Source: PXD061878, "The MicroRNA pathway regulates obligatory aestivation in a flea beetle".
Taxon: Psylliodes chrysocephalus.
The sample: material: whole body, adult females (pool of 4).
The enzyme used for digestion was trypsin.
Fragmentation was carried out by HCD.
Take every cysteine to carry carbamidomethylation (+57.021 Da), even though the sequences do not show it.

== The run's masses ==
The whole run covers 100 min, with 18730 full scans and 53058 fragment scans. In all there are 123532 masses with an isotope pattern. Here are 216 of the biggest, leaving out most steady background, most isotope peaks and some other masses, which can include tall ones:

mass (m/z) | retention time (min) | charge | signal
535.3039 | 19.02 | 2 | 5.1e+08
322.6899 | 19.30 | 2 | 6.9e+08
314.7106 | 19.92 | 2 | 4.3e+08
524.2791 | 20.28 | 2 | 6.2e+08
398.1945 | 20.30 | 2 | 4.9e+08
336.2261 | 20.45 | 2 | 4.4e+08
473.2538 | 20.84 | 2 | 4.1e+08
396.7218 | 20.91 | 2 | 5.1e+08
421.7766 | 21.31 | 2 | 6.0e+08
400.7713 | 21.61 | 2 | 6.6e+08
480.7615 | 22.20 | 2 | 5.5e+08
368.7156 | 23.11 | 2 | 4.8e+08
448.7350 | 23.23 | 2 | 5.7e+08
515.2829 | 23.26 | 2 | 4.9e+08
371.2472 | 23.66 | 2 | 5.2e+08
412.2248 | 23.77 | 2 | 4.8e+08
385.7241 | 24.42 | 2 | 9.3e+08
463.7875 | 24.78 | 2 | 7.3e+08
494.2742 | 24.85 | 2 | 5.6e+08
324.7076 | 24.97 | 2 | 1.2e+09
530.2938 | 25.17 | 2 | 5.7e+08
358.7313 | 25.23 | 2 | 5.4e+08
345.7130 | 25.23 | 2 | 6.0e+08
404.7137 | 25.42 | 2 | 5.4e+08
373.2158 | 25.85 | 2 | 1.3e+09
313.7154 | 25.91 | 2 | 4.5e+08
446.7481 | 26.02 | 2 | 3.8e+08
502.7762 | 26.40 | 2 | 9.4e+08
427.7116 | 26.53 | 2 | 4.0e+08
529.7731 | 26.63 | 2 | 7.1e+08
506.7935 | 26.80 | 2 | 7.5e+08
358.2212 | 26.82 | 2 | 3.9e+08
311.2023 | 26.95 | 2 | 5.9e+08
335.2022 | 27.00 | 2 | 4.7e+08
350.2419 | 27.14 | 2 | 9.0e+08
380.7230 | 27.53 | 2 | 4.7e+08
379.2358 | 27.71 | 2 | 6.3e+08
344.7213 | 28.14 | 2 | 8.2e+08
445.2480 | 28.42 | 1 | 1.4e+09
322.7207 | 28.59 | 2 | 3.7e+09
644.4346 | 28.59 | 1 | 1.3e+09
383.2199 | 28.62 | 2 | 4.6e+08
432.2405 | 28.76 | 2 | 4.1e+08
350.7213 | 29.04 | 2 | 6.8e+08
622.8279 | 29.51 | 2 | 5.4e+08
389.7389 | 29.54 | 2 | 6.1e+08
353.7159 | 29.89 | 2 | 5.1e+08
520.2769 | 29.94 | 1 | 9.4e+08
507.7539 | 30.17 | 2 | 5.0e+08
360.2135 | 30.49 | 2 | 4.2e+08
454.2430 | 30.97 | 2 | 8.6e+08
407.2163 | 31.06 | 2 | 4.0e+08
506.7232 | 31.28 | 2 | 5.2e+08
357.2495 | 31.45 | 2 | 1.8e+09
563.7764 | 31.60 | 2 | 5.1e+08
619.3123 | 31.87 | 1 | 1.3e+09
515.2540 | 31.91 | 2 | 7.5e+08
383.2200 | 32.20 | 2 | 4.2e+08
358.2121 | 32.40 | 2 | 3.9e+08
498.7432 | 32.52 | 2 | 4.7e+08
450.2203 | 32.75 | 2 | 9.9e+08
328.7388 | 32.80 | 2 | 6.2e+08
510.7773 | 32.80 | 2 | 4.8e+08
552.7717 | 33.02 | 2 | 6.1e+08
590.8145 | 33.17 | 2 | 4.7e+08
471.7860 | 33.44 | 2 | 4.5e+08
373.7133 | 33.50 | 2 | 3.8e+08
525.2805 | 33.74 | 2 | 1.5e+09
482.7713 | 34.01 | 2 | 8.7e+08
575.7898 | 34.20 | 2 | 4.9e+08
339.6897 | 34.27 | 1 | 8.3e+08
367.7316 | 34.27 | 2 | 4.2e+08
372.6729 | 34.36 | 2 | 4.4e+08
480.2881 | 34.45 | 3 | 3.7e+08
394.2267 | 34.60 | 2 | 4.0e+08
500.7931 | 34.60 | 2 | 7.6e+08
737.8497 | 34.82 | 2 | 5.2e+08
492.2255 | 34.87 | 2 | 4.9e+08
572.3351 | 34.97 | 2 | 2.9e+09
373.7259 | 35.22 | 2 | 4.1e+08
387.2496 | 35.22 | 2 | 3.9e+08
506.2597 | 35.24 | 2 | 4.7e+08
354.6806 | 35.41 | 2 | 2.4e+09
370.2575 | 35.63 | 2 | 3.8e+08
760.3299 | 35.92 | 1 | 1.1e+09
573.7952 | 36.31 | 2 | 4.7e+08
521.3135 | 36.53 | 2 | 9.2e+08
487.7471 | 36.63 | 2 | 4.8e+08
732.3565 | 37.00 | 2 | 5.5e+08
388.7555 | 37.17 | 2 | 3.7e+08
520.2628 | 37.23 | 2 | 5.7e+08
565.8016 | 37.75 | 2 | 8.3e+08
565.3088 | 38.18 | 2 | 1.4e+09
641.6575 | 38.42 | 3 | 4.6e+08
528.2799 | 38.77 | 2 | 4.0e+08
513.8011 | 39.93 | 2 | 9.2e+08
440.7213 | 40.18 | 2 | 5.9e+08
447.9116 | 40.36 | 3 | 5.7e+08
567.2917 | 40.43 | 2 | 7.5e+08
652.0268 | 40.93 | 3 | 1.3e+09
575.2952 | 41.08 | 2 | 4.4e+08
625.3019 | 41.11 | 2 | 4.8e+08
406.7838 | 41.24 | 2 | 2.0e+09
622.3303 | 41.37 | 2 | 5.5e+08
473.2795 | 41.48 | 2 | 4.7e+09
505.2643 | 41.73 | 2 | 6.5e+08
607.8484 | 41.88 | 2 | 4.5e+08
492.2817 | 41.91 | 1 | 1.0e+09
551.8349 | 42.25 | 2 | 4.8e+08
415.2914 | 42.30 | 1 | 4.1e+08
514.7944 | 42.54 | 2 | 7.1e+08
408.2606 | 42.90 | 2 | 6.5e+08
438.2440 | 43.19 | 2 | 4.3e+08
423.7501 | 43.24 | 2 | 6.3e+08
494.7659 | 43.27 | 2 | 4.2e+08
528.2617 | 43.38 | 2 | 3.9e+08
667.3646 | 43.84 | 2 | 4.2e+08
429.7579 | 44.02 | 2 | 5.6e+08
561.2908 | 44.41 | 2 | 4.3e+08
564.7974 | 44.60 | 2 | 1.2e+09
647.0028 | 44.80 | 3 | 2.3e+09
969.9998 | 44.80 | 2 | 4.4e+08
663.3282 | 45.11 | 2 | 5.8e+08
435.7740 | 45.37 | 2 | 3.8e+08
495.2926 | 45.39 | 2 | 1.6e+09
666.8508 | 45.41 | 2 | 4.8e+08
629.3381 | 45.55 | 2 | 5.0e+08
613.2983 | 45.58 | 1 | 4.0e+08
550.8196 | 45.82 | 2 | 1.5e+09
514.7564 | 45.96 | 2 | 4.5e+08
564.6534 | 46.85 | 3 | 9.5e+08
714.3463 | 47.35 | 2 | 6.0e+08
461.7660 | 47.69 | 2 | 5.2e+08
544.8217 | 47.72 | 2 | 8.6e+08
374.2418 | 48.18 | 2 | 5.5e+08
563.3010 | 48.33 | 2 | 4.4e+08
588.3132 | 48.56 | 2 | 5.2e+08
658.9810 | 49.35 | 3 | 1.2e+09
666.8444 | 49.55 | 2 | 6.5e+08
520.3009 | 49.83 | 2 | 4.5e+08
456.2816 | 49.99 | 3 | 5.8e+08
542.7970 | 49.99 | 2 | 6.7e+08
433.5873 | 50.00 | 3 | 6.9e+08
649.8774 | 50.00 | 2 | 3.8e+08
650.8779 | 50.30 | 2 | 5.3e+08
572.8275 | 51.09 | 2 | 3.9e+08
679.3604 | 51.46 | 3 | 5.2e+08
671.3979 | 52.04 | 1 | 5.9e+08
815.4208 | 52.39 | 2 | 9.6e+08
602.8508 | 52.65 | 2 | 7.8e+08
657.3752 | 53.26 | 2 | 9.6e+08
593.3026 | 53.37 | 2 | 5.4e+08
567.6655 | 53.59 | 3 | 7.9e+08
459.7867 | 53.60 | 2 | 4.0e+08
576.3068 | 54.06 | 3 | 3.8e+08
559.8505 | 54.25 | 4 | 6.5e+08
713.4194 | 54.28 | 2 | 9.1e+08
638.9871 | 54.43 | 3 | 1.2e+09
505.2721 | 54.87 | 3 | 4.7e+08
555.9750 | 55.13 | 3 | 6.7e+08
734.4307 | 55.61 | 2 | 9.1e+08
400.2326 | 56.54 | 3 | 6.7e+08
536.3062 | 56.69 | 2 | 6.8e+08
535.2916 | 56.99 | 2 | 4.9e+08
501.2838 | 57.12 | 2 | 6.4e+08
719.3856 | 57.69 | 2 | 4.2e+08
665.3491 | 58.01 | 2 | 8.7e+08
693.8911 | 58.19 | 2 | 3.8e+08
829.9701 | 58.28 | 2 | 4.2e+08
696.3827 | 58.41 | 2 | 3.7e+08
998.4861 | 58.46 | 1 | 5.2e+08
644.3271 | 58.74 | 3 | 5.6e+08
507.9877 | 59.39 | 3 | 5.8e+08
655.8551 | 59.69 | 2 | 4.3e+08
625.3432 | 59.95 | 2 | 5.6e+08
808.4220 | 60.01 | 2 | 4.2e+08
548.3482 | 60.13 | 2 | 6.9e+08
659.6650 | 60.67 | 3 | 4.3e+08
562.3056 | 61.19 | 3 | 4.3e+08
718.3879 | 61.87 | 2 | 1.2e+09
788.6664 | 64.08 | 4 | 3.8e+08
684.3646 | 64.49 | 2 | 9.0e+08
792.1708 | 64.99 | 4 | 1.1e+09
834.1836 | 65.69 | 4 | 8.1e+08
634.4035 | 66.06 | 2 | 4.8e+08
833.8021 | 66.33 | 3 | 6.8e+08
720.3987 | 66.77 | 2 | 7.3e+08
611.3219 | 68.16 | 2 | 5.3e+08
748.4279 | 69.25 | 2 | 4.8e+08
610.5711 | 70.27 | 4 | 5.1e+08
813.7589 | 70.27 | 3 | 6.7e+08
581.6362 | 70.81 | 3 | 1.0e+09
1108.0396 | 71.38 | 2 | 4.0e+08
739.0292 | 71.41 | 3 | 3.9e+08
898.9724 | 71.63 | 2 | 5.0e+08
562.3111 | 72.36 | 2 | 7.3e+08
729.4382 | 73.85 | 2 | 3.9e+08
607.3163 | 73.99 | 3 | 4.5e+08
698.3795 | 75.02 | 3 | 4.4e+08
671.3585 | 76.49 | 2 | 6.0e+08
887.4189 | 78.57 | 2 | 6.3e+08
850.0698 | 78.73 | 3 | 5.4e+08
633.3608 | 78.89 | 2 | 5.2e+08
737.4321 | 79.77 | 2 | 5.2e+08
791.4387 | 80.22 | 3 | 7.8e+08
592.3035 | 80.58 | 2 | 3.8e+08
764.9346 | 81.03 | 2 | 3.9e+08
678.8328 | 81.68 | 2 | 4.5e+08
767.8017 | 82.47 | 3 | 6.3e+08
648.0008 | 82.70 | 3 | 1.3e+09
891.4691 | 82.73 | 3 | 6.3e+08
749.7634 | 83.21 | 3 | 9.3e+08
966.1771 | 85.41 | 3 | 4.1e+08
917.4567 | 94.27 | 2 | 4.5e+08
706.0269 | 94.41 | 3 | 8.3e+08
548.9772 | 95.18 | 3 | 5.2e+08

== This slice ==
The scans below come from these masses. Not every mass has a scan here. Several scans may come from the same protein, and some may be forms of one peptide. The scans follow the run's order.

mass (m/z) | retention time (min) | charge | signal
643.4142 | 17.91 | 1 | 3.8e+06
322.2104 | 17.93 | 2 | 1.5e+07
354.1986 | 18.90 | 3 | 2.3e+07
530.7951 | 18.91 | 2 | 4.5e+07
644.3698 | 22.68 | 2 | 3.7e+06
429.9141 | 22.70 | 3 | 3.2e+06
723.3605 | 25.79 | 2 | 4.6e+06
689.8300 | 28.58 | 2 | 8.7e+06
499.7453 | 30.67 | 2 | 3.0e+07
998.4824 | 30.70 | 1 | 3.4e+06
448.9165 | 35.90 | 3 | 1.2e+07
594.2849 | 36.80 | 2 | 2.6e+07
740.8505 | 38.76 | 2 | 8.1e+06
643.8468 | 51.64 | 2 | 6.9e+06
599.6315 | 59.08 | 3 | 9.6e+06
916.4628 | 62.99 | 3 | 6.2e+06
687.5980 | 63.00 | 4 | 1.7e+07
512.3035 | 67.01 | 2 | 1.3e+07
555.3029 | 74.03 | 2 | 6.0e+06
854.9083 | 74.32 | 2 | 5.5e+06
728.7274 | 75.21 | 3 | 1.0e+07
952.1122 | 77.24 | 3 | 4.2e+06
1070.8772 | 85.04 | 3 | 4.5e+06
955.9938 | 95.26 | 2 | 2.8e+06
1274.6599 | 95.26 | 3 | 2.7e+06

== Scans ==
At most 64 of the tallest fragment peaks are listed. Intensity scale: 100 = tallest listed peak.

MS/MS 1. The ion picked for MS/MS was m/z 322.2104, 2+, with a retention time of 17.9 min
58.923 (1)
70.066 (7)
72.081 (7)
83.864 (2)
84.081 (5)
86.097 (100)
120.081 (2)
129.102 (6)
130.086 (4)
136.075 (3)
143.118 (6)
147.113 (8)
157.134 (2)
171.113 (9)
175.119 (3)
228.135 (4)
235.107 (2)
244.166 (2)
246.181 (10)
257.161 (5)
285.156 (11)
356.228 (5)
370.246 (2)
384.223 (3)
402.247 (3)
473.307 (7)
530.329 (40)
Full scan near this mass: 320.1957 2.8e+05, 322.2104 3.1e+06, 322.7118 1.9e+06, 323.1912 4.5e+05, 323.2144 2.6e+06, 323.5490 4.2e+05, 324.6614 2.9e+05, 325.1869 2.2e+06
ID: LGGGIVK
Chance of being right: 0.99
Other candidates: none
Source protein: Luciferin 4-monooxygenase (PSYICH_LOCUS7509, A0A9P0CUF8)
What each peak is:
ion	m/z
imm(L/I)	86.10
y6	530.33
b4	285.16
y2	246.18
b2	171.11
y1	147.11
imm(V)	72.08
y5	473.31
y1-H2O	129.10
a2	143.12
imm(K-NH3)	84.08
a4	257.16
y1-NH3	130.09
b3	228.14

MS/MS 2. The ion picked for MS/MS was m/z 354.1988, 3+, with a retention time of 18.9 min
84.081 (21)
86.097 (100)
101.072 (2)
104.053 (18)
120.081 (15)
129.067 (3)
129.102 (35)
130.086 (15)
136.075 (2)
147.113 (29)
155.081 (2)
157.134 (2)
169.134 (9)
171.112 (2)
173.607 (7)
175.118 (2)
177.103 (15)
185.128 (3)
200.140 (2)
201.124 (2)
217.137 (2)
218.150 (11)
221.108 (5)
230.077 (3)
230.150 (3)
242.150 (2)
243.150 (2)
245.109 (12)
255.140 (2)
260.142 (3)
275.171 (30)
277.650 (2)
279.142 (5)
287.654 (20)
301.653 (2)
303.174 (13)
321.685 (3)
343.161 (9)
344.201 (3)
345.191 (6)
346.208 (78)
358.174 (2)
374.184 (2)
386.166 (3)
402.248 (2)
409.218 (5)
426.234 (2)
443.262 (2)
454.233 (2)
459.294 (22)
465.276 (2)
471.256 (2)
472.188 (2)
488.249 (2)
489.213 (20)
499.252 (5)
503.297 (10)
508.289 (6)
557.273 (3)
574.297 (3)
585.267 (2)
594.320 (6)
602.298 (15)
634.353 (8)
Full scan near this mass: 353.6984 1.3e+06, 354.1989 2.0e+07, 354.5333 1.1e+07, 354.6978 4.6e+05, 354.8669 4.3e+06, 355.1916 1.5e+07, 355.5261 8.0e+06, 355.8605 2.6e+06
ID: MNKVELQAK
Chance of being right: 0.99
Other candidates: none
Source protein: Keratin, type II cytoskeletal 6B (KRT6B, P04259, Homo sapiens) (or a close relative), a common contaminant
What each peak is:
ion	m/z
imm(L/I)	86.10
y3	346.21
y1-H2O	129.10
y1	147.11
y4	459.29
imm(K-NH3)	84.08
imm(M)	104.05
y1-NH3	130.09
b5	602.30
y2	218.15
y3 2+	173.61
y6 2+	344.20
y4 2+	230.15
int(LQ)	242.15
b5-NH3	585.27
imm(Q)	101.07
y2-H2O	200.14
b5 2+	301.65
b3	374.18
int(NKVE)	471.26
y2-NH3	201.12
y8 2+	465.28

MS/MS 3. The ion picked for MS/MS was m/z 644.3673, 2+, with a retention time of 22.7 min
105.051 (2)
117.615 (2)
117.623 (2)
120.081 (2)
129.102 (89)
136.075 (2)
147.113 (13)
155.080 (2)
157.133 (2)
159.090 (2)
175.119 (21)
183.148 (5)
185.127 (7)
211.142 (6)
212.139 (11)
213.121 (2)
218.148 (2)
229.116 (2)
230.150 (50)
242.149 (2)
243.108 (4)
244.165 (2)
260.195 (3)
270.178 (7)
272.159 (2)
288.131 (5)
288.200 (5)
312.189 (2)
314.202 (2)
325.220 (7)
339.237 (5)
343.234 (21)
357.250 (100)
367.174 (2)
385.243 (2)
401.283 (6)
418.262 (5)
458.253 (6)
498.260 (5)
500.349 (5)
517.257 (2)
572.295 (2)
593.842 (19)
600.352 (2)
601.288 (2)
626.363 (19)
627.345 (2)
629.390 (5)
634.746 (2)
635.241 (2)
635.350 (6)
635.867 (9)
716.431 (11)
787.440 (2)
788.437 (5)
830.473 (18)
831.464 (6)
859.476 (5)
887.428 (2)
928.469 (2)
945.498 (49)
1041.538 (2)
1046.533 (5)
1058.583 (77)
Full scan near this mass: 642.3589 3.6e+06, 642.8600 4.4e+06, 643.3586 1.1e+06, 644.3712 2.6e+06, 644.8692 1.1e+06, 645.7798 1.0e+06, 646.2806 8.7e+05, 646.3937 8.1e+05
ID: TKIDNSEVIIR
Chance of being right: 0.99
Other candidates: none
Source protein: Luciferin 4-monooxygenase (PSYICH_LOCUS7509, A0A9P0CUF8)
What each peak is:
ion	m/z
y9	1058.58
b2	230.15
y8	945.50
y1	175.12
b3	343.23
y10 2+	593.84
y7	830.47
b2-H2O	212.14
y6	716.43
b3-H2O	325.22
prec-H2O 2+	635.35
y3	401.28
b4	458.25
y5	629.39
y4	500.35
y2	288.20
b2-NH3	213.12
y8-NH3	928.47
b5	572.30
int(ID)	229.12

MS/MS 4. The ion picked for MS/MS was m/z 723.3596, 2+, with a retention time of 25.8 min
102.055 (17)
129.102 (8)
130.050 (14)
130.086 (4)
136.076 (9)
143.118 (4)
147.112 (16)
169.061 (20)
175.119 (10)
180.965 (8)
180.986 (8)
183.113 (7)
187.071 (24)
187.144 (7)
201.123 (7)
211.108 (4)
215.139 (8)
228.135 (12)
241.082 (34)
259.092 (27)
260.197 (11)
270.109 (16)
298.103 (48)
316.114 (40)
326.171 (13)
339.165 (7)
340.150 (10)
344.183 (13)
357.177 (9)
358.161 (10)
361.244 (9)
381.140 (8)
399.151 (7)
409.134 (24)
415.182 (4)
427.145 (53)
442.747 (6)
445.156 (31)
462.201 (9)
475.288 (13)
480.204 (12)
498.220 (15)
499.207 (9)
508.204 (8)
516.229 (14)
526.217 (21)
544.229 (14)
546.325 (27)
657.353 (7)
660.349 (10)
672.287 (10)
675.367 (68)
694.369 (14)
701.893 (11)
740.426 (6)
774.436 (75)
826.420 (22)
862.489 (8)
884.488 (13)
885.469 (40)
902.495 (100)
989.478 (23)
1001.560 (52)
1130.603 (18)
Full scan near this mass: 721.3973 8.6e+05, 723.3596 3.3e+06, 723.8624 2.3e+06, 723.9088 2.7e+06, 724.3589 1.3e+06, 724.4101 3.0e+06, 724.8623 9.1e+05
ID: EGEEVQVEANTIK
Chance of being right: 0.99
Other candidates: none
Source protein: Thioesterase domain-containing protein (PSYICH_LOCUS9552, A0A9P0GCG7)
What each peak is:
ion	m/z
y8	902.50
y7	774.44
y6	675.37
b4-H2O	427.15
y9	1001.56
b3-H2O	298.10
y8-NH3	885.47
b3	316.11
int(EE-H2O)	241.08
b4	445.16
int(EE)	259.09
y5	546.33
b2	187.07
b5-H2O	526.22
b2-H2O	169.06
y10	1130.60
a1	102.06
y1	147.11
a5	516.23
b5	544.23
y4	475.29
y8-H2O	884.49
int(VQ)	228.14
y2	260.20
int(EEV-H2O)	340.15
int(EEV)	358.16
b6	672.29
y3	361.24
int(EVQ)	357.18
int(TI)	215.14
y1-H2O	129.10
int(TI-CO)	187.14
y6-H2O	657.35
int(EVQ-H2O)	339.17
y8-H2O 2+	442.75
int(GEEV)	415.18
y1-NH3	130.09

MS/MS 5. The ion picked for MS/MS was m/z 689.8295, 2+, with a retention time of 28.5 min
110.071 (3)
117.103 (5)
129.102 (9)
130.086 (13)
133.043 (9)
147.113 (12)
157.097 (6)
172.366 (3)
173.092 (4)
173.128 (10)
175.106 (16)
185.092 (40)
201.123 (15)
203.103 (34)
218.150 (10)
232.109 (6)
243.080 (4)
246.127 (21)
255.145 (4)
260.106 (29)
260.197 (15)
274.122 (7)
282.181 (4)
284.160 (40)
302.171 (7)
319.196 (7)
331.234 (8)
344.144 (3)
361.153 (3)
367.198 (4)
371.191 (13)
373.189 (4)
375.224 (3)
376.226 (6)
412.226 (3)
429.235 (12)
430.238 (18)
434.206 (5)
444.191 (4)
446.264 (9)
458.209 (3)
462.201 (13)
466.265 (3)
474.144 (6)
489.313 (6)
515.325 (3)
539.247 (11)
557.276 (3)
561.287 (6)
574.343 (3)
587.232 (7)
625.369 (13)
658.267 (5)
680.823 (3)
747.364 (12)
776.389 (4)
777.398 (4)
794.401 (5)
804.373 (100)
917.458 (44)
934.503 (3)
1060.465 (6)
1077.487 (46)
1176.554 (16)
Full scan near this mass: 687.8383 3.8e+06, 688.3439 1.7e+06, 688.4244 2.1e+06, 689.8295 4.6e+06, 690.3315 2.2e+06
ID: TTVCIGGEDDIAK
Chance of being right: 0.99
Other candidates: none
Source protein: Luciferin 4-monooxygenase (PSYICH_LOCUS7509, A0A9P0CUF8)
What each peak is:
ion	m/z
y8	804.37
y10	1077.49
y9	917.46
b2-H2O	185.09
b3-H2O	284.16
b2	203.10
int(VC)	260.11
int(CI-CO)	246.13
y11	1176.55
a2	175.11
y2-NH3	201.12
y1-NH3	130.09
b4	462.20
y4-NH3	429.24
y1	147.11
y10 2+	539.25
y2	218.15
y1-H2O	129.10
imm(C(cam))	133.04
y4	446.26
y3	331.23
b3	302.17
int(CI)	274.12
y5	561.29
y10-NH3	1060.47
int(VC-CO)	232.11
a4	434.21
int(VCI)	373.19
b4-H2O	444.19
b5-H2O	557.28
prec-H2O 2+	680.82
int(DDI)	344.14
int(TVC)	361.15

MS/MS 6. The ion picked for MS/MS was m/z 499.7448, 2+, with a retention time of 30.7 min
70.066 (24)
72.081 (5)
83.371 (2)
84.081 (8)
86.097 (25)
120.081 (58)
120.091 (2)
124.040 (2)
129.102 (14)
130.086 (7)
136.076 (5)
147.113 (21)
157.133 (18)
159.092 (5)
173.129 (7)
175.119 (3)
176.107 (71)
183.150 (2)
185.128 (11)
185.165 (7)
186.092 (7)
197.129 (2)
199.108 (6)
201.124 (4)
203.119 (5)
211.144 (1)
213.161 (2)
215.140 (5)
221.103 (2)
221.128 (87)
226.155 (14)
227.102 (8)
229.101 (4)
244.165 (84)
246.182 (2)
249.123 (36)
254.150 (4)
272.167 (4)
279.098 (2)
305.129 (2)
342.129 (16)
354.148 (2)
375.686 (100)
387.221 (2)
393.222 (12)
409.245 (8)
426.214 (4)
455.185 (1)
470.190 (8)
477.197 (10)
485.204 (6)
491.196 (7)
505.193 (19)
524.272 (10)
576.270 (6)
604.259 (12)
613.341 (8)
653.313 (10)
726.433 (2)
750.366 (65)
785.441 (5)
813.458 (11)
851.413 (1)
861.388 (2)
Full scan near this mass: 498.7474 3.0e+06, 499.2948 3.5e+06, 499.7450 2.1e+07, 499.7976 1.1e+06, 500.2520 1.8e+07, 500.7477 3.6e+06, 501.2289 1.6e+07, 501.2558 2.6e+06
ID: FTPEDYVK
Chance of being right: 0.99
Other candidates: none
Source protein: Luciferin 4-monooxygenase (PSYICH_LOCUS7509, A0A9P0CUF8)
What each peak is:
ion	m/z
y6 2+	375.69
a2	221.13
y6	750.37
imm(F)	120.08
b2	249.12
imm(P)	70.07
y1	147.11
int(PEDY)	505.19
int(PED)	342.13
y1-H2O	129.10
int(PEDYV)	604.26
y4	524.27
y5	653.31
int(PE)	227.10
y3	409.25
imm(K-NH3)	84.08
y1-NH3	130.09
int(TP)	199.11
imm(Y)	136.08
imm(V)	72.08
y7 2+	426.21
y2	246.18
int(DY)	279.10
y7	851.41

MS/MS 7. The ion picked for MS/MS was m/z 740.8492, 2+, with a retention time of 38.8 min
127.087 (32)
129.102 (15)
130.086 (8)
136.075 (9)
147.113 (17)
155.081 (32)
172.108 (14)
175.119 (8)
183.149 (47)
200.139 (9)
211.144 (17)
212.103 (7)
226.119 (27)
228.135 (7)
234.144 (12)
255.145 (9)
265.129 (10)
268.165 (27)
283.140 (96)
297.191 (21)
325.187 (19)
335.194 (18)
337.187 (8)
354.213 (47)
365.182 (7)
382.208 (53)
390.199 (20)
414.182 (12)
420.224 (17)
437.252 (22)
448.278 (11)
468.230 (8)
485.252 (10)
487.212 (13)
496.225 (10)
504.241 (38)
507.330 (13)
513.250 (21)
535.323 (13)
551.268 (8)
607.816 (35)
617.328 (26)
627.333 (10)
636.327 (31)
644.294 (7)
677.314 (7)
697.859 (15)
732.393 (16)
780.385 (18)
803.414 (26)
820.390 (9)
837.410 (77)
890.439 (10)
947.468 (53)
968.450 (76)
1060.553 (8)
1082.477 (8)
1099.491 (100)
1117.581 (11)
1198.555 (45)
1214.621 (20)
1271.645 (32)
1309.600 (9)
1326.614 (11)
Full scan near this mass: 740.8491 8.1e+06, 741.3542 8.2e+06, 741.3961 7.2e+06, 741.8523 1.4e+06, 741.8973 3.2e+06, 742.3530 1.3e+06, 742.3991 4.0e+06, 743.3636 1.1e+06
ID: GPQVMMGYLNNEK
Chance of being right: 0.99
Other candidates: none
Source protein: Luciferin 4-monooxygenase (PSYICH_LOCUS7509, A0A9P0CUF8)
What each peak is:
ion	m/z
y9	1099.49
b3	283.14
y7	837.41
y8	968.45
b4	382.21
a4	354.21
y10	1198.56
y4	504.24
b2	155.08
a2	127.09
int(PQ)	226.12
y5	617.33
b5	513.25
y3	390.20
int(PQV)	325.19
y6	780.39
y1	147.11
y1-H2O	129.10
y4-NH3	487.21
y11	1326.61
b5-NH3	496.23
a5	485.25
b3-H2O	265.13
imm(Y)	136.08
int(QV-CO)	200.14
y7-NH3	820.39
y11-NH3	1309.60
a3	255.15
y1-NH3	130.09
int(QV)	228.14
b6	644.29
b4-NH3	365.18

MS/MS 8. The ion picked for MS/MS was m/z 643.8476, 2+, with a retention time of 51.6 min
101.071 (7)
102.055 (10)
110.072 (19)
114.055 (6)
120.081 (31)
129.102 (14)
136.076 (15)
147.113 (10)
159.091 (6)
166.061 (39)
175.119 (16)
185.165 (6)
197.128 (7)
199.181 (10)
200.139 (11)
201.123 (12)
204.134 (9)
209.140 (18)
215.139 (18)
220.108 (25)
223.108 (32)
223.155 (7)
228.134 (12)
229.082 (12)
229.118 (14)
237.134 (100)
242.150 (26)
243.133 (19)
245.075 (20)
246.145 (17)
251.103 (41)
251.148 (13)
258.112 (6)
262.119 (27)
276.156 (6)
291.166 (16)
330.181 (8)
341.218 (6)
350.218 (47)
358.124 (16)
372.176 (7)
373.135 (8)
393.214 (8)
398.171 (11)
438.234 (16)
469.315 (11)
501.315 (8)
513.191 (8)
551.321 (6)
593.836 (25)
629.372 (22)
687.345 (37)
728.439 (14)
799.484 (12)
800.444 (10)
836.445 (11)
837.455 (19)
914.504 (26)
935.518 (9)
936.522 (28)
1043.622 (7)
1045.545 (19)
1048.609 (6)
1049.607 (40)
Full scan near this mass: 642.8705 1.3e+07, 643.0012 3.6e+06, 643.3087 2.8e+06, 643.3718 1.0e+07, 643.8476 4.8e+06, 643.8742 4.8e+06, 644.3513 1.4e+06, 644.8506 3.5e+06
ID: GAIMDAVQAAALR
Chance of being right: 0.90
Other candidates: none
Source protein: Pyrroline-5-carboxylate reductase (PSYICH_LOCUS9884, A0A9P0GHM4)
What each peak is:
ion	m/z
b3	242.15
y9	914.50
y6	629.37
y10	1045.55
y1	175.12
y7	728.44
y8	799.48
y5	501.32
a2	101.07
Likely also present: VHLVGIDIFSGK/2 at m/z 642.87, with y1 147.11, y2 204.13, b2 237.13, y3 291.17, b3 350.22, y4 438.23, y5 551.32, y8 836.45, y9 935.52, y10 1048.61

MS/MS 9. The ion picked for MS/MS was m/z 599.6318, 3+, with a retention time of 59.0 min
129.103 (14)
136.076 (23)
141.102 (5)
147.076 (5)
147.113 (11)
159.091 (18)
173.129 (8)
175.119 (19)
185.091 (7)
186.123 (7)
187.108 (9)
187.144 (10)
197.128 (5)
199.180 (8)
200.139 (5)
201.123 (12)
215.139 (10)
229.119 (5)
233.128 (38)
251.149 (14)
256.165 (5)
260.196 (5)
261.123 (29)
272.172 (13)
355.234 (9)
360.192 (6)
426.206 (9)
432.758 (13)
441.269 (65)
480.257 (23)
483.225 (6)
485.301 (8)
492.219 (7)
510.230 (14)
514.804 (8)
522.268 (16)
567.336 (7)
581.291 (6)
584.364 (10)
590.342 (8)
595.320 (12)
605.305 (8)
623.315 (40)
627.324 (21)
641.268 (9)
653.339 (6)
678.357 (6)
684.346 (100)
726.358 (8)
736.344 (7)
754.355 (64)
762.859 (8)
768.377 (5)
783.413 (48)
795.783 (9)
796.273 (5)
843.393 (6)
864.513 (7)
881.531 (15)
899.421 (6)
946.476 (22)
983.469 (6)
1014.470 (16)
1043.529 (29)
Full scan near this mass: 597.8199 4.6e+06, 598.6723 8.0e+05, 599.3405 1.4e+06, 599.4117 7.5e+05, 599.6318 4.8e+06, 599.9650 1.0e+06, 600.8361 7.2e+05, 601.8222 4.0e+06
ID: LHSGDLMPYVGFGTFR
Chance of being right: 0.99
Other candidates: none
Source protein: NADP-dependent oxidoreductase domain-containing protein (PSYICH_LOCUS9235, A0A9P0GFQ7)
What each peak is:
ion	m/z
y6	684.35
b7	754.36
y7	783.41
b6	623.32
int(PY-CO)	233.13
y9	1043.53
int(PY)	261.12
imm(Y)	136.08
y4	480.26
y8	946.48
y5	627.32
y1	175.12
b9	1014.47
y9 2+	522.27
b2	251.15
b5	510.23
a6	595.32
int(DL-CO)	201.12
b8 2+	426.21
b6-H2O	605.31
a7	726.36
b5-H2O	492.22
b7-H2O	736.34
int(PYV)	360.19
int(DL)	229.12

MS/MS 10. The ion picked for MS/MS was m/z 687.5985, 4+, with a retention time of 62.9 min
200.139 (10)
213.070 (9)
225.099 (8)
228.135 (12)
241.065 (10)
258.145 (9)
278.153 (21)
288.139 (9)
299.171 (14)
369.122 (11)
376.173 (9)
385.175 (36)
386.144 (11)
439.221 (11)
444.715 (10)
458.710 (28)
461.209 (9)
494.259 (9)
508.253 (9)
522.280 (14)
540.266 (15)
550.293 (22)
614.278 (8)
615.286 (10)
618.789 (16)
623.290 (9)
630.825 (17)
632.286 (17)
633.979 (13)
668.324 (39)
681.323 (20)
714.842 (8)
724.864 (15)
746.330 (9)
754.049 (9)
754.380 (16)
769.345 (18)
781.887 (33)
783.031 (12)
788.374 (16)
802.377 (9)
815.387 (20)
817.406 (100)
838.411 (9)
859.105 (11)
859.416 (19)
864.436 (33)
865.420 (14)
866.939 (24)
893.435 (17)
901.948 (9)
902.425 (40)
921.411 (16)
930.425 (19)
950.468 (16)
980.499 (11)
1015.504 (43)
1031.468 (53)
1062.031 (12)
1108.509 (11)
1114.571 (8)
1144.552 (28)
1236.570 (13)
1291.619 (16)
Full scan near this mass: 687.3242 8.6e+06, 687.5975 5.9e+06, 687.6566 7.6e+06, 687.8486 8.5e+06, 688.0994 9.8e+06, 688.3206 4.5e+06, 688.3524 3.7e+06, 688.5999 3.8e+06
ID: GVMLSHYNLVANLVQGEREDLMMK
Chance of being right: 0.99
Other candidates: none
Source protein: Luciferin 4-monooxygenase (PSYICH_LOCUS7509, A0A9P0CUF8)
What each peak is:
ion	m/z
y14 2+	817.41
b9	1015.50
b8	902.43
y11 2+	668.32
y13 2+	781.89
y22 3+	864.44
y15 2+	866.94
y2	278.15
y10 2+	618.79
y19 3+ isotope	754.38
b7	788.37
y12 2+	724.86
int(ANL)	299.17
y4	522.28
y10	1236.57
y18 2+	1062.03
int(NL)	228.14
y9	1108.51
y17 2+	980.50
int(NL-CO)	200.14
y19 3+	754.05
b3	288.14
int(LMM)	376.17
b9 2+	508.25
b10	1114.57
int(SH)	225.10

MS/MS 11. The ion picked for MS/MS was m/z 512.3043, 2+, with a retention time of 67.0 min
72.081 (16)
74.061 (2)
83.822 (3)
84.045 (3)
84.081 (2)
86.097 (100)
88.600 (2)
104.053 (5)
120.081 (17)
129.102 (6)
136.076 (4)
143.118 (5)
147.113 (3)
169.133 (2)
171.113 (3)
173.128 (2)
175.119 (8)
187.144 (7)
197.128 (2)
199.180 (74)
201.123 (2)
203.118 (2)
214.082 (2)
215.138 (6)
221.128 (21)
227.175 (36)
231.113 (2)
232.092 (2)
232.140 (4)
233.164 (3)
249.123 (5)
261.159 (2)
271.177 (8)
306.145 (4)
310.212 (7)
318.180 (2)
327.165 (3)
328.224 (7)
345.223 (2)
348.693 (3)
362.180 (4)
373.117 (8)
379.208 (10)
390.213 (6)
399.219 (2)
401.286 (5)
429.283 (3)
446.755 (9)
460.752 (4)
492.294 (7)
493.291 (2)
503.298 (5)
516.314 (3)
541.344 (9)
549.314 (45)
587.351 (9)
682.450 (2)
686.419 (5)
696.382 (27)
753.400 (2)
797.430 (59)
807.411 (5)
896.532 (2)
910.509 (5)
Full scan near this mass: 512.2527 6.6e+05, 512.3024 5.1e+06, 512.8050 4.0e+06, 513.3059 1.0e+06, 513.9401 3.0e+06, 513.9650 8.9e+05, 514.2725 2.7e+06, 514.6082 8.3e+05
ID: LLTFGIFGR
Chance of being right: 0.99
Other candidates: none
Source protein: CN hydrolase domain-containing protein (PSYICH_LOCUS3041, A0A9P0CLB3)
What each peak is:
ion	m/z
imm(L/I)	86.10
a2	199.18
y7	797.43
y5	549.31
b2	227.18
y6	696.38
int(TF-CO)	221.13
imm(F)	120.08
y3	379.21
y8-H2O 2+	446.76
y1	175.12
int(LT-CO)	187.14
b3	328.22
y4	492.29
b3-H2O	310.21
int(LT)	215.14
y7-H2O 2+	390.21
int(GI-CO)	143.12
int(TF)	249.12
y8	910.51
prec-H2O 2+	503.30
y2	232.14
int(TFG)	306.15
y3-NH3	362.18
y6 2+	348.69
int(IF-CO)	233.16
int(GI)	171.11
int(FGI)	318.18
imm(T)	74.06
int(LT-H2O)	197.13
int(TF-H2O)	231.11
int(IF)	261.16
y7 2+	399.22

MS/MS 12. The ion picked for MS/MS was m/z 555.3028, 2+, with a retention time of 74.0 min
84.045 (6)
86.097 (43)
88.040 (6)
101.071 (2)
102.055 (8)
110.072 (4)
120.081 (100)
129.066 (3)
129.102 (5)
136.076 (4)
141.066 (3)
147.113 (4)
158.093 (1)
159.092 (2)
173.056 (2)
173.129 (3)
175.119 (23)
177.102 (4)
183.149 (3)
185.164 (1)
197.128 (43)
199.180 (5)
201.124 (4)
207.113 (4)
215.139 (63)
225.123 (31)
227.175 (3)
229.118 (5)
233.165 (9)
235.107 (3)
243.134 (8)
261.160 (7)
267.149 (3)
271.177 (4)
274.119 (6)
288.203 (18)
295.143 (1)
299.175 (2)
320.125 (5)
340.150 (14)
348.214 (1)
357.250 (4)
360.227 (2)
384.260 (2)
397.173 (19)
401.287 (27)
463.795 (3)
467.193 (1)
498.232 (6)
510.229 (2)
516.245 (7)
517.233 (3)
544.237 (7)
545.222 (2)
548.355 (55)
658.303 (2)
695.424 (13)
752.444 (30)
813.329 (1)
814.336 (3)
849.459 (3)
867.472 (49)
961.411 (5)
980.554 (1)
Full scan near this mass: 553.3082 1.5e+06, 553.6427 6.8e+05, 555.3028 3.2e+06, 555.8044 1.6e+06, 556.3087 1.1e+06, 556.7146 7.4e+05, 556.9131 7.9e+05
ID: ELDGFFLLR
Chance of being right: 0.99
Other candidates: none
Source protein: CN hydrolase domain-containing protein (PSYICH_LOCUS3041, A0A9P0CLB3)
What each peak is:
ion	m/z
imm(F)	120.08
a2	215.14
y4	548.36
y7	867.47
imm(L/I)	86.10
b2-H2O	225.12
y6	752.44
y3	401.29
y1	175.12
b4-H2O	397.17
y2	288.20
b3-H2O	340.15
y5	695.42
int(FL-CO)	233.17
a1	102.06
b2	243.13
int(FL)	261.16
b5-H2O	544.24
imm(D)	88.04
imm(E-H2O)	84.05
int(DGF)	320.13
int(LD)	229.12
int(LL-CO)	199.18
y2-NH3	271.18
int(LD-CO)	201.12
int(FF-CO)	267.15
y7-H2O	849.46
int(LL)	227.18
y3-NH3	384.26
int(DG)	173.06
y1-NH3	158.09
y5 2+	348.21
int(DGFF)	467.19
int(FF)	295.14
y8	980.55

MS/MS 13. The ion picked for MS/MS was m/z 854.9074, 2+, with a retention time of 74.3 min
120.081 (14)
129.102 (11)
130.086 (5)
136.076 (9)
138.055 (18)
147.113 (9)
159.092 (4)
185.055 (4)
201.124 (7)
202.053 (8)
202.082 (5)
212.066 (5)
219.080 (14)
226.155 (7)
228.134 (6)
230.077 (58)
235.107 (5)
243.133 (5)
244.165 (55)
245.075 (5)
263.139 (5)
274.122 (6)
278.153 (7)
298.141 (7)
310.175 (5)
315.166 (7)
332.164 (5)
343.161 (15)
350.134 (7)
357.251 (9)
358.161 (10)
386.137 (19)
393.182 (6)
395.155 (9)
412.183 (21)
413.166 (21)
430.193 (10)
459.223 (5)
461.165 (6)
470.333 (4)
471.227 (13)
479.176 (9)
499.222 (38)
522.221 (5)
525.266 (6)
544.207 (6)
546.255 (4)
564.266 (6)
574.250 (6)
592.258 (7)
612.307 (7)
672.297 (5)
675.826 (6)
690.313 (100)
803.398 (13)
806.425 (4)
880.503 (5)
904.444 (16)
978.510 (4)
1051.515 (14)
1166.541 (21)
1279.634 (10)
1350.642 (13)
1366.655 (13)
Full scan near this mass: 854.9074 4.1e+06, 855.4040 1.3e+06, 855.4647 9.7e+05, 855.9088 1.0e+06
ID: DNLSLDFTIPAEDMK
Chance of being right: 0.99
Other candidates: none
Source protein: NADP-dependent oxidoreductase domain-containing protein (PSYICH_LOCUS9235, A0A9P0GFQ7)
What each peak is:
ion	m/z
y6	690.31
b2	230.08
b4-NH3	413.17
y10	1166.54
b4-H2O	412.18
y8	904.44
b3	343.16
y9	1051.52
imm(F)	120.08
y12	1366.66
y7	803.40
y1-H2O	129.10
b4	430.19
y11	1279.63
y1	147.11
int(LS)	201.12
a3	315.17
int(PAE)	298.14
y2	278.15
int(NL)	228.13
y3	393.18
int(PAEDM)	544.21
b5-H2O	525.27
int(ED)	245.08
y6-H2O	672.30
y4	522.22
y1-NH3	130.09
b2-H2O	212.07
a2	202.08

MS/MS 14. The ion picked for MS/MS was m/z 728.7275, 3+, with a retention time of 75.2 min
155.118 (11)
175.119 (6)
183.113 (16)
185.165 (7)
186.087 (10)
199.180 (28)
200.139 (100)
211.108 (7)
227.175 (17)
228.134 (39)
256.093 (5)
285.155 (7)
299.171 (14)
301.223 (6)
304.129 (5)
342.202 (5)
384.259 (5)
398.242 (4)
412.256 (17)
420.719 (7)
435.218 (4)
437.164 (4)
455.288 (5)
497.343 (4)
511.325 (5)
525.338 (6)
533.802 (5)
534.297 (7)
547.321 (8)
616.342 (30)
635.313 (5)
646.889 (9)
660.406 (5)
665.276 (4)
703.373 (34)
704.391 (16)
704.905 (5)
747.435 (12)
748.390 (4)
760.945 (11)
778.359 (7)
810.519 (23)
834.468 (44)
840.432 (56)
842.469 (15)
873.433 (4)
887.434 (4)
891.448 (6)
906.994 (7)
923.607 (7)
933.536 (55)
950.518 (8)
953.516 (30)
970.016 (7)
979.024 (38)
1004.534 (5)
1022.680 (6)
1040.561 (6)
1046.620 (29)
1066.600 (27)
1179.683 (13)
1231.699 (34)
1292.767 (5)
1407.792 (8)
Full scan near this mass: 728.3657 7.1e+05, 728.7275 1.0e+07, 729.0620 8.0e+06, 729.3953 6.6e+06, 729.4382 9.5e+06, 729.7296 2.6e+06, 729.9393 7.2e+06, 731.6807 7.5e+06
ID: NLGSEYLDLLLIHSPGLSSR
Chance of being right: 0.99
Other candidates: none
Source protein: NADP-dependent oxidoreductase domain-containing protein (PSYICH_LOCUS9235, A0A9P0GFQ7)
What each peak is:
ion	m/z
a2	200.14
y8	840.43
b2	228.13
y18 2+	979.02
y7	703.37
y9	953.52
y6	616.34
y10	1066.60
y15 2+	842.47
y11	1179.68
y14 2+	760.95
y12 2+	646.89
y13	1407.79
y17 2+	950.52
y8 2+	420.72
y18-H2O 2+	970.02
y16 2+	906.99
b2-NH3	211.11
b3	285.16
y1	175.12
y12	1292.77
int(LDL)	342.20
y10 2+	533.80
int(LDLL)	455.29
int(GSEY)	437.16
Likely also present: LIGQIVSSITASLR/2 at m/z 729.44, with b2 227.18, b4 412.26, b5 525.34, y5 547.32, y6 660.41, y7 747.44, y8 834.47, y9 933.54, y10 1046.62, y12 1231.70

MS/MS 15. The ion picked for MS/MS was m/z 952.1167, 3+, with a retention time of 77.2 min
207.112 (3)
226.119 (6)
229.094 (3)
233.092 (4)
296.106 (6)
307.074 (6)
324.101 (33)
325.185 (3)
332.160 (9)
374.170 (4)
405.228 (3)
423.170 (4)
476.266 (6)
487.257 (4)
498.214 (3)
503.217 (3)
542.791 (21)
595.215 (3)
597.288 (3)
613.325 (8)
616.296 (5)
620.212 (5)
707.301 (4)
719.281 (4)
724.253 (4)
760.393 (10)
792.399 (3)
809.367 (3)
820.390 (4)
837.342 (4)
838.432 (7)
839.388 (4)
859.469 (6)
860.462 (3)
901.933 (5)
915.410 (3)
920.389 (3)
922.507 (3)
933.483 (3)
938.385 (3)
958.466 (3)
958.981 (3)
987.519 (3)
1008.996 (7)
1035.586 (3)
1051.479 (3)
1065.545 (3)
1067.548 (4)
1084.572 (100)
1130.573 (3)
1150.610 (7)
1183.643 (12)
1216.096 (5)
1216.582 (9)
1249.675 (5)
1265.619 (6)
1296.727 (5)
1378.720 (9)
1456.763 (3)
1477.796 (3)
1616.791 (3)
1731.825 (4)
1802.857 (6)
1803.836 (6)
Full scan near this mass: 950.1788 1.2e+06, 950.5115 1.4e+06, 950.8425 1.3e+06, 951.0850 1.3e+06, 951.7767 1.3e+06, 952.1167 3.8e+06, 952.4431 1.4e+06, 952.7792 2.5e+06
ID: YCVGDEITIADCCLVPQVFHAMVR picked at isotope +1
Chance of being right: 0.99
Other candidates: none
Source protein: Maleylacetoacetate isomerase (PSYICH_LOCUS4218, A0A9P0CQP6)
What each peak is:
ion	m/z
y9	1084.57
b2	324.10
y9 2+	542.79
y10	1183.64
y6	760.39
y5	613.33
y17 2+	1009.00
y15	1802.86
y22 2+	1265.62
a2	296.11
y7	859.47
int(PQ)	226.12
y4	476.27
y21 2+	1216.10
y11	1296.73
y15 2+	901.93
b3	423.17
y14	1731.83
b7	837.34
b6	724.25
y9-NH3	1067.55
y3	405.23
b8	938.39
y8	987.52
y13	1616.79
y12	1456.76
b5	595.22
b9	1051.48
y18 2+	1065.55
y16 2+	958.47
b8-H2O	920.39
int(VPQ)	325.19

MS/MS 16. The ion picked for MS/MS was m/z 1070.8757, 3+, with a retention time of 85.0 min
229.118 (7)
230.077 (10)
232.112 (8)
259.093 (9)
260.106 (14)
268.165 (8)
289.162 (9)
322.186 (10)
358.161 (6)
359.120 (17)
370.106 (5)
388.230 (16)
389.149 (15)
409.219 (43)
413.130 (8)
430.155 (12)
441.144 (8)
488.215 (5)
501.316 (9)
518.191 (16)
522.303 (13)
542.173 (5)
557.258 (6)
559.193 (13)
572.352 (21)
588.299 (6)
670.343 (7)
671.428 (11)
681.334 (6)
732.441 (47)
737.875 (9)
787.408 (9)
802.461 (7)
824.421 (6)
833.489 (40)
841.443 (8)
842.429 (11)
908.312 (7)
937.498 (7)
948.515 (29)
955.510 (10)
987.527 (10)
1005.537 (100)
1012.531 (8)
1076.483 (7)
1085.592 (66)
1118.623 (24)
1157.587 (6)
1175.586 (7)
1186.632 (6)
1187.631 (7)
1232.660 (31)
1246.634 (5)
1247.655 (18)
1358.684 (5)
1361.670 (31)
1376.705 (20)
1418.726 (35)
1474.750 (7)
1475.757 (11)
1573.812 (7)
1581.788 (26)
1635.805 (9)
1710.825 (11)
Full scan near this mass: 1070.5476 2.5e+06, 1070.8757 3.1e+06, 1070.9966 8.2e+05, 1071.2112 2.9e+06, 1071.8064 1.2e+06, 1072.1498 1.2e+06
ID: no confident match
Seems to contain ions of: LTAPTTQELGYADIVCVEELGDTPIISFR/3 at m/z 1070.21, with y2 322.19, y3 409.22, y4 522.30, y6 732.44, y7 833.49, b8 842.43, y8 948.52, b9 955.51, y9 1005.54, b10 1012.53, y10 1118.62, b12 1246.63, y11 1247.66, y12 1376.71, b14 1474.75, b15 1573.81, y14 1635.81

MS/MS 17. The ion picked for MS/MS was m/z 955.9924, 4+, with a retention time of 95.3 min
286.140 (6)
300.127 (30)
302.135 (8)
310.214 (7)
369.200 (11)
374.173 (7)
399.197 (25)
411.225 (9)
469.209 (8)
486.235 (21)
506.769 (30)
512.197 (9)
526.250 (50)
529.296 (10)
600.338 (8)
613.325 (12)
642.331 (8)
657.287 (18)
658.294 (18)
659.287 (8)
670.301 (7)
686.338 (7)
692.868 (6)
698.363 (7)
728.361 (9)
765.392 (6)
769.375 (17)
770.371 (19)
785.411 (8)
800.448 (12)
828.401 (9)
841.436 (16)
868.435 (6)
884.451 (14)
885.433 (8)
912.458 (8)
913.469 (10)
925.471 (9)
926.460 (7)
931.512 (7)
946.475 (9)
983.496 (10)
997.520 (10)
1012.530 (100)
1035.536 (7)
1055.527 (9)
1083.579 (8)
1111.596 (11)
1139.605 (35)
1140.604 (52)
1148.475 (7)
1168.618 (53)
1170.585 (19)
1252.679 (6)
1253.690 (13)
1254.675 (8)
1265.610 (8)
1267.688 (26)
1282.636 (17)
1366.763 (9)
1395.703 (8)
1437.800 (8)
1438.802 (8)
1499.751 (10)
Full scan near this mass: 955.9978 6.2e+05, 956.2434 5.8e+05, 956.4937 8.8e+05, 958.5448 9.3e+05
ID: GNQVSPTELENLIMEIEGITDVAVVGVPDSLAGEVPK picked at isotope +1
Chance of being right: 0.90
Other candidates: none
Source protein: Luciferin 4-monooxygenase (PSYICH_LOCUS7509, A0A9P0CUF8)
What each peak is:
ion	m/z
y10	1012.53
y12	1168.62
y10 2+	506.77
b3	300.13
y13	1267.69
b4	399.20
b5	486.24
b12	1282.64
y8	800.45
y11	1111.60
y5	529.30
y14	1366.76
b13	1395.70
b5-NH3	469.21
y15 isotope	1438.80
b12-NH3	1265.61
y6	600.34
y15	1437.80
b9	926.46
int(IME)	374.17
int(SPT)	286.14

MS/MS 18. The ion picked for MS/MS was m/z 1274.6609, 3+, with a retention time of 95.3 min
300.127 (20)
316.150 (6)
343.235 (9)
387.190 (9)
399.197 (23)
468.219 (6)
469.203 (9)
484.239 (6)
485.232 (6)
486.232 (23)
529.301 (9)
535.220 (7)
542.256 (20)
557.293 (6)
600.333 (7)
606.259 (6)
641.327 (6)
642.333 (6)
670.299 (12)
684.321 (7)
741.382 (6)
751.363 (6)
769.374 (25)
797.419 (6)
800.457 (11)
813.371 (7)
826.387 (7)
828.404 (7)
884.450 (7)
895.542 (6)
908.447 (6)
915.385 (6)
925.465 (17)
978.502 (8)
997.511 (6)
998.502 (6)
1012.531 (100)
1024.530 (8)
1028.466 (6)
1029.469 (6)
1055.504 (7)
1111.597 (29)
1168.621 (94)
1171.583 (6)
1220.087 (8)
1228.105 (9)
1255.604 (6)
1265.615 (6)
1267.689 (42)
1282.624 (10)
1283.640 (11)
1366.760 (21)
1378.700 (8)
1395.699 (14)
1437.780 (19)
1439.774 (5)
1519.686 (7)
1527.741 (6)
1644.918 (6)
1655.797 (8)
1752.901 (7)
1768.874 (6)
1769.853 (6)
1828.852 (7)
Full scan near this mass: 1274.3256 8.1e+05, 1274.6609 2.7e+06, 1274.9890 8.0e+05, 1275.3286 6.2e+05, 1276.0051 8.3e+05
ID: GNQVSPTELENLIMEIEGITDVAVVGVPDSLAGEVPK picked at isotope +2
Chance of being right: 0.99
Other candidates: none
Source protein: Luciferin 4-monooxygenase (PSYICH_LOCUS7509, A0A9P0CUF8)
What each peak is:
ion	m/z
y10	1012.53
y12	1168.62
y13	1267.69
y11	1111.60
b5	486.23
b4	399.20
y14	1366.76
b3	300.13
y15	1437.78
b13	1395.70
y8	800.46
b12	1282.62
y5	529.30
y3	343.24
int(GITD)	387.19
b5-NH3	469.20
b15	1655.80
b13-NH3	1378.70
y6	600.33
b10	1055.50
b8	813.37
b7	684.32
b12-NH3	1265.62
b9-H2O	908.45
b5-H2O	468.22
b16	1768.87
int(PDSLA)	484.24
int(TDV)	316.15

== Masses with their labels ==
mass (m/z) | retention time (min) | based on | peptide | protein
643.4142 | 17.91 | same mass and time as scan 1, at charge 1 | LGGGIVK | Luciferin 4-monooxygenase (A0A9P0CUF8)
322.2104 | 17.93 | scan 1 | LGGGIVK | Luciferin 4-monooxygenase (A0A9P0CUF8)
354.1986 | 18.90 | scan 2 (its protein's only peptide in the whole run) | MNKVELQAK | KRT6B of Homo sapiens (or a close relative), a contaminant (rests on one peptide)
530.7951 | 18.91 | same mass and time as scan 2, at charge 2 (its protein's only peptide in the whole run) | MNKVELQAK | KRT6B of Homo sapiens (or a close relative), a contaminant (rests on one peptide)
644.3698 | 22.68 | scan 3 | TKIDNSEVIIR | Luciferin 4-monooxygenase (A0A9P0CUF8)
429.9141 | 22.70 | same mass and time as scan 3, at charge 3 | TKIDNSEVIIR | Luciferin 4-monooxygenase (A0A9P0CUF8)
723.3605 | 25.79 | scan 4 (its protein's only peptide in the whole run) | EGEEVQVEANTIK | Thioesterase domain-containing protein (A0A9P0GCG7) (rests on one peptide)
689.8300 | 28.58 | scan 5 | TTVCIGGEDDIAK | Luciferin 4-monooxygenase (A0A9P0CUF8)
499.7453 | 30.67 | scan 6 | FTPEDYVK | Luciferin 4-monooxygenase (A0A9P0CUF8)
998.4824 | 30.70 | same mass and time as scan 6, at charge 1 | FTPEDYVK | Luciferin 4-monooxygenase (A0A9P0CUF8)
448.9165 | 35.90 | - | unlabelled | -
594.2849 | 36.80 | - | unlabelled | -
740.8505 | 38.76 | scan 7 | GPQVMMGYLNNEK | Luciferin 4-monooxygenase (A0A9P0CUF8)
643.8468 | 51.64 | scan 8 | GAIMDAVQAAALR | Pyrroline-5-carboxylate reductase (A0A9P0GHM4)
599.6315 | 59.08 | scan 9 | LHSGDLMPYVGFGTFR | NADP-dependent oxidoreductase domain-containing protein (A0A9P0GFQ7)
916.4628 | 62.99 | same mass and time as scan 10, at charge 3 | GVMLSHYNLVANLVQGEREDLMMK | Luciferin 4-monooxygenase (A0A9P0CUF8)
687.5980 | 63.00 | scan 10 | GVMLSHYNLVANLVQGEREDLMMK | Luciferin 4-monooxygenase (A0A9P0CUF8)
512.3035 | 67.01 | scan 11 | LLTFGIFGR | CN hydrolase domain-containing protein (A0A9P0CLB3)
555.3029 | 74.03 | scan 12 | ELDGFFLLR | CN hydrolase domain-containing protein (A0A9P0CLB3)
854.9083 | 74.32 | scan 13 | DNLSLDFTIPAEDMK | NADP-dependent oxidoreductase domain-containing protein (A0A9P0GFQ7)
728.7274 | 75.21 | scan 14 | NLGSEYLDLLLIHSPGLSSR | NADP-dependent oxidoreductase domain-containing protein (A0A9P0GFQ7)
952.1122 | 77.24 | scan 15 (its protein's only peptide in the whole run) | YCVGDEITIADCCLVPQVFHAMVR picked at isotope +1 | Maleylacetoacetate isomerase (A0A9P0CQP6) (rests on one peptide)
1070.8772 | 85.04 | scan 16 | unlabelled | -
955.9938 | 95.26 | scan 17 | GNQVSPTELENLIMEIEGITDVAVVGVPDSLAGEVPK picked at isotope +1 | Luciferin 4-monooxygenase (A0A9P0CUF8)
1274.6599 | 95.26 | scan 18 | GNQVSPTELENLIMEIEGITDVAVVGVPDSLAGEVPK picked at isotope +2 | Luciferin 4-monooxygenase (A0A9P0CUF8)

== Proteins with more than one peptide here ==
- Scans 1, 3, 5, 6, 7, 10, 17 and 18: 7 peptides of Luciferin 4-monooxygenase (PSYICH_LOCUS7509, A0A9P0CUF8). These scans cover residues 61-67, 205-217, 257-280, 322-329, 383-393, 452-464 and 504-540 of its 597 residues.
- Scans 9, 13 and 14: 3 peptides of NADP-dependent oxidoreductase domain-containing protein (PSYICH_LOCUS9235, A0A9P0GFQ7). These scans cover residues 35-50, 128-147 and 287-301 of its 319 residues.
- Scans 11 and 12: 2 peptides of CN hydrolase domain-containing protein (PSYICH_LOCUS3041, A0A9P0CLB3). These scans cover residues 317-325 and 487-495 of its 534 residues.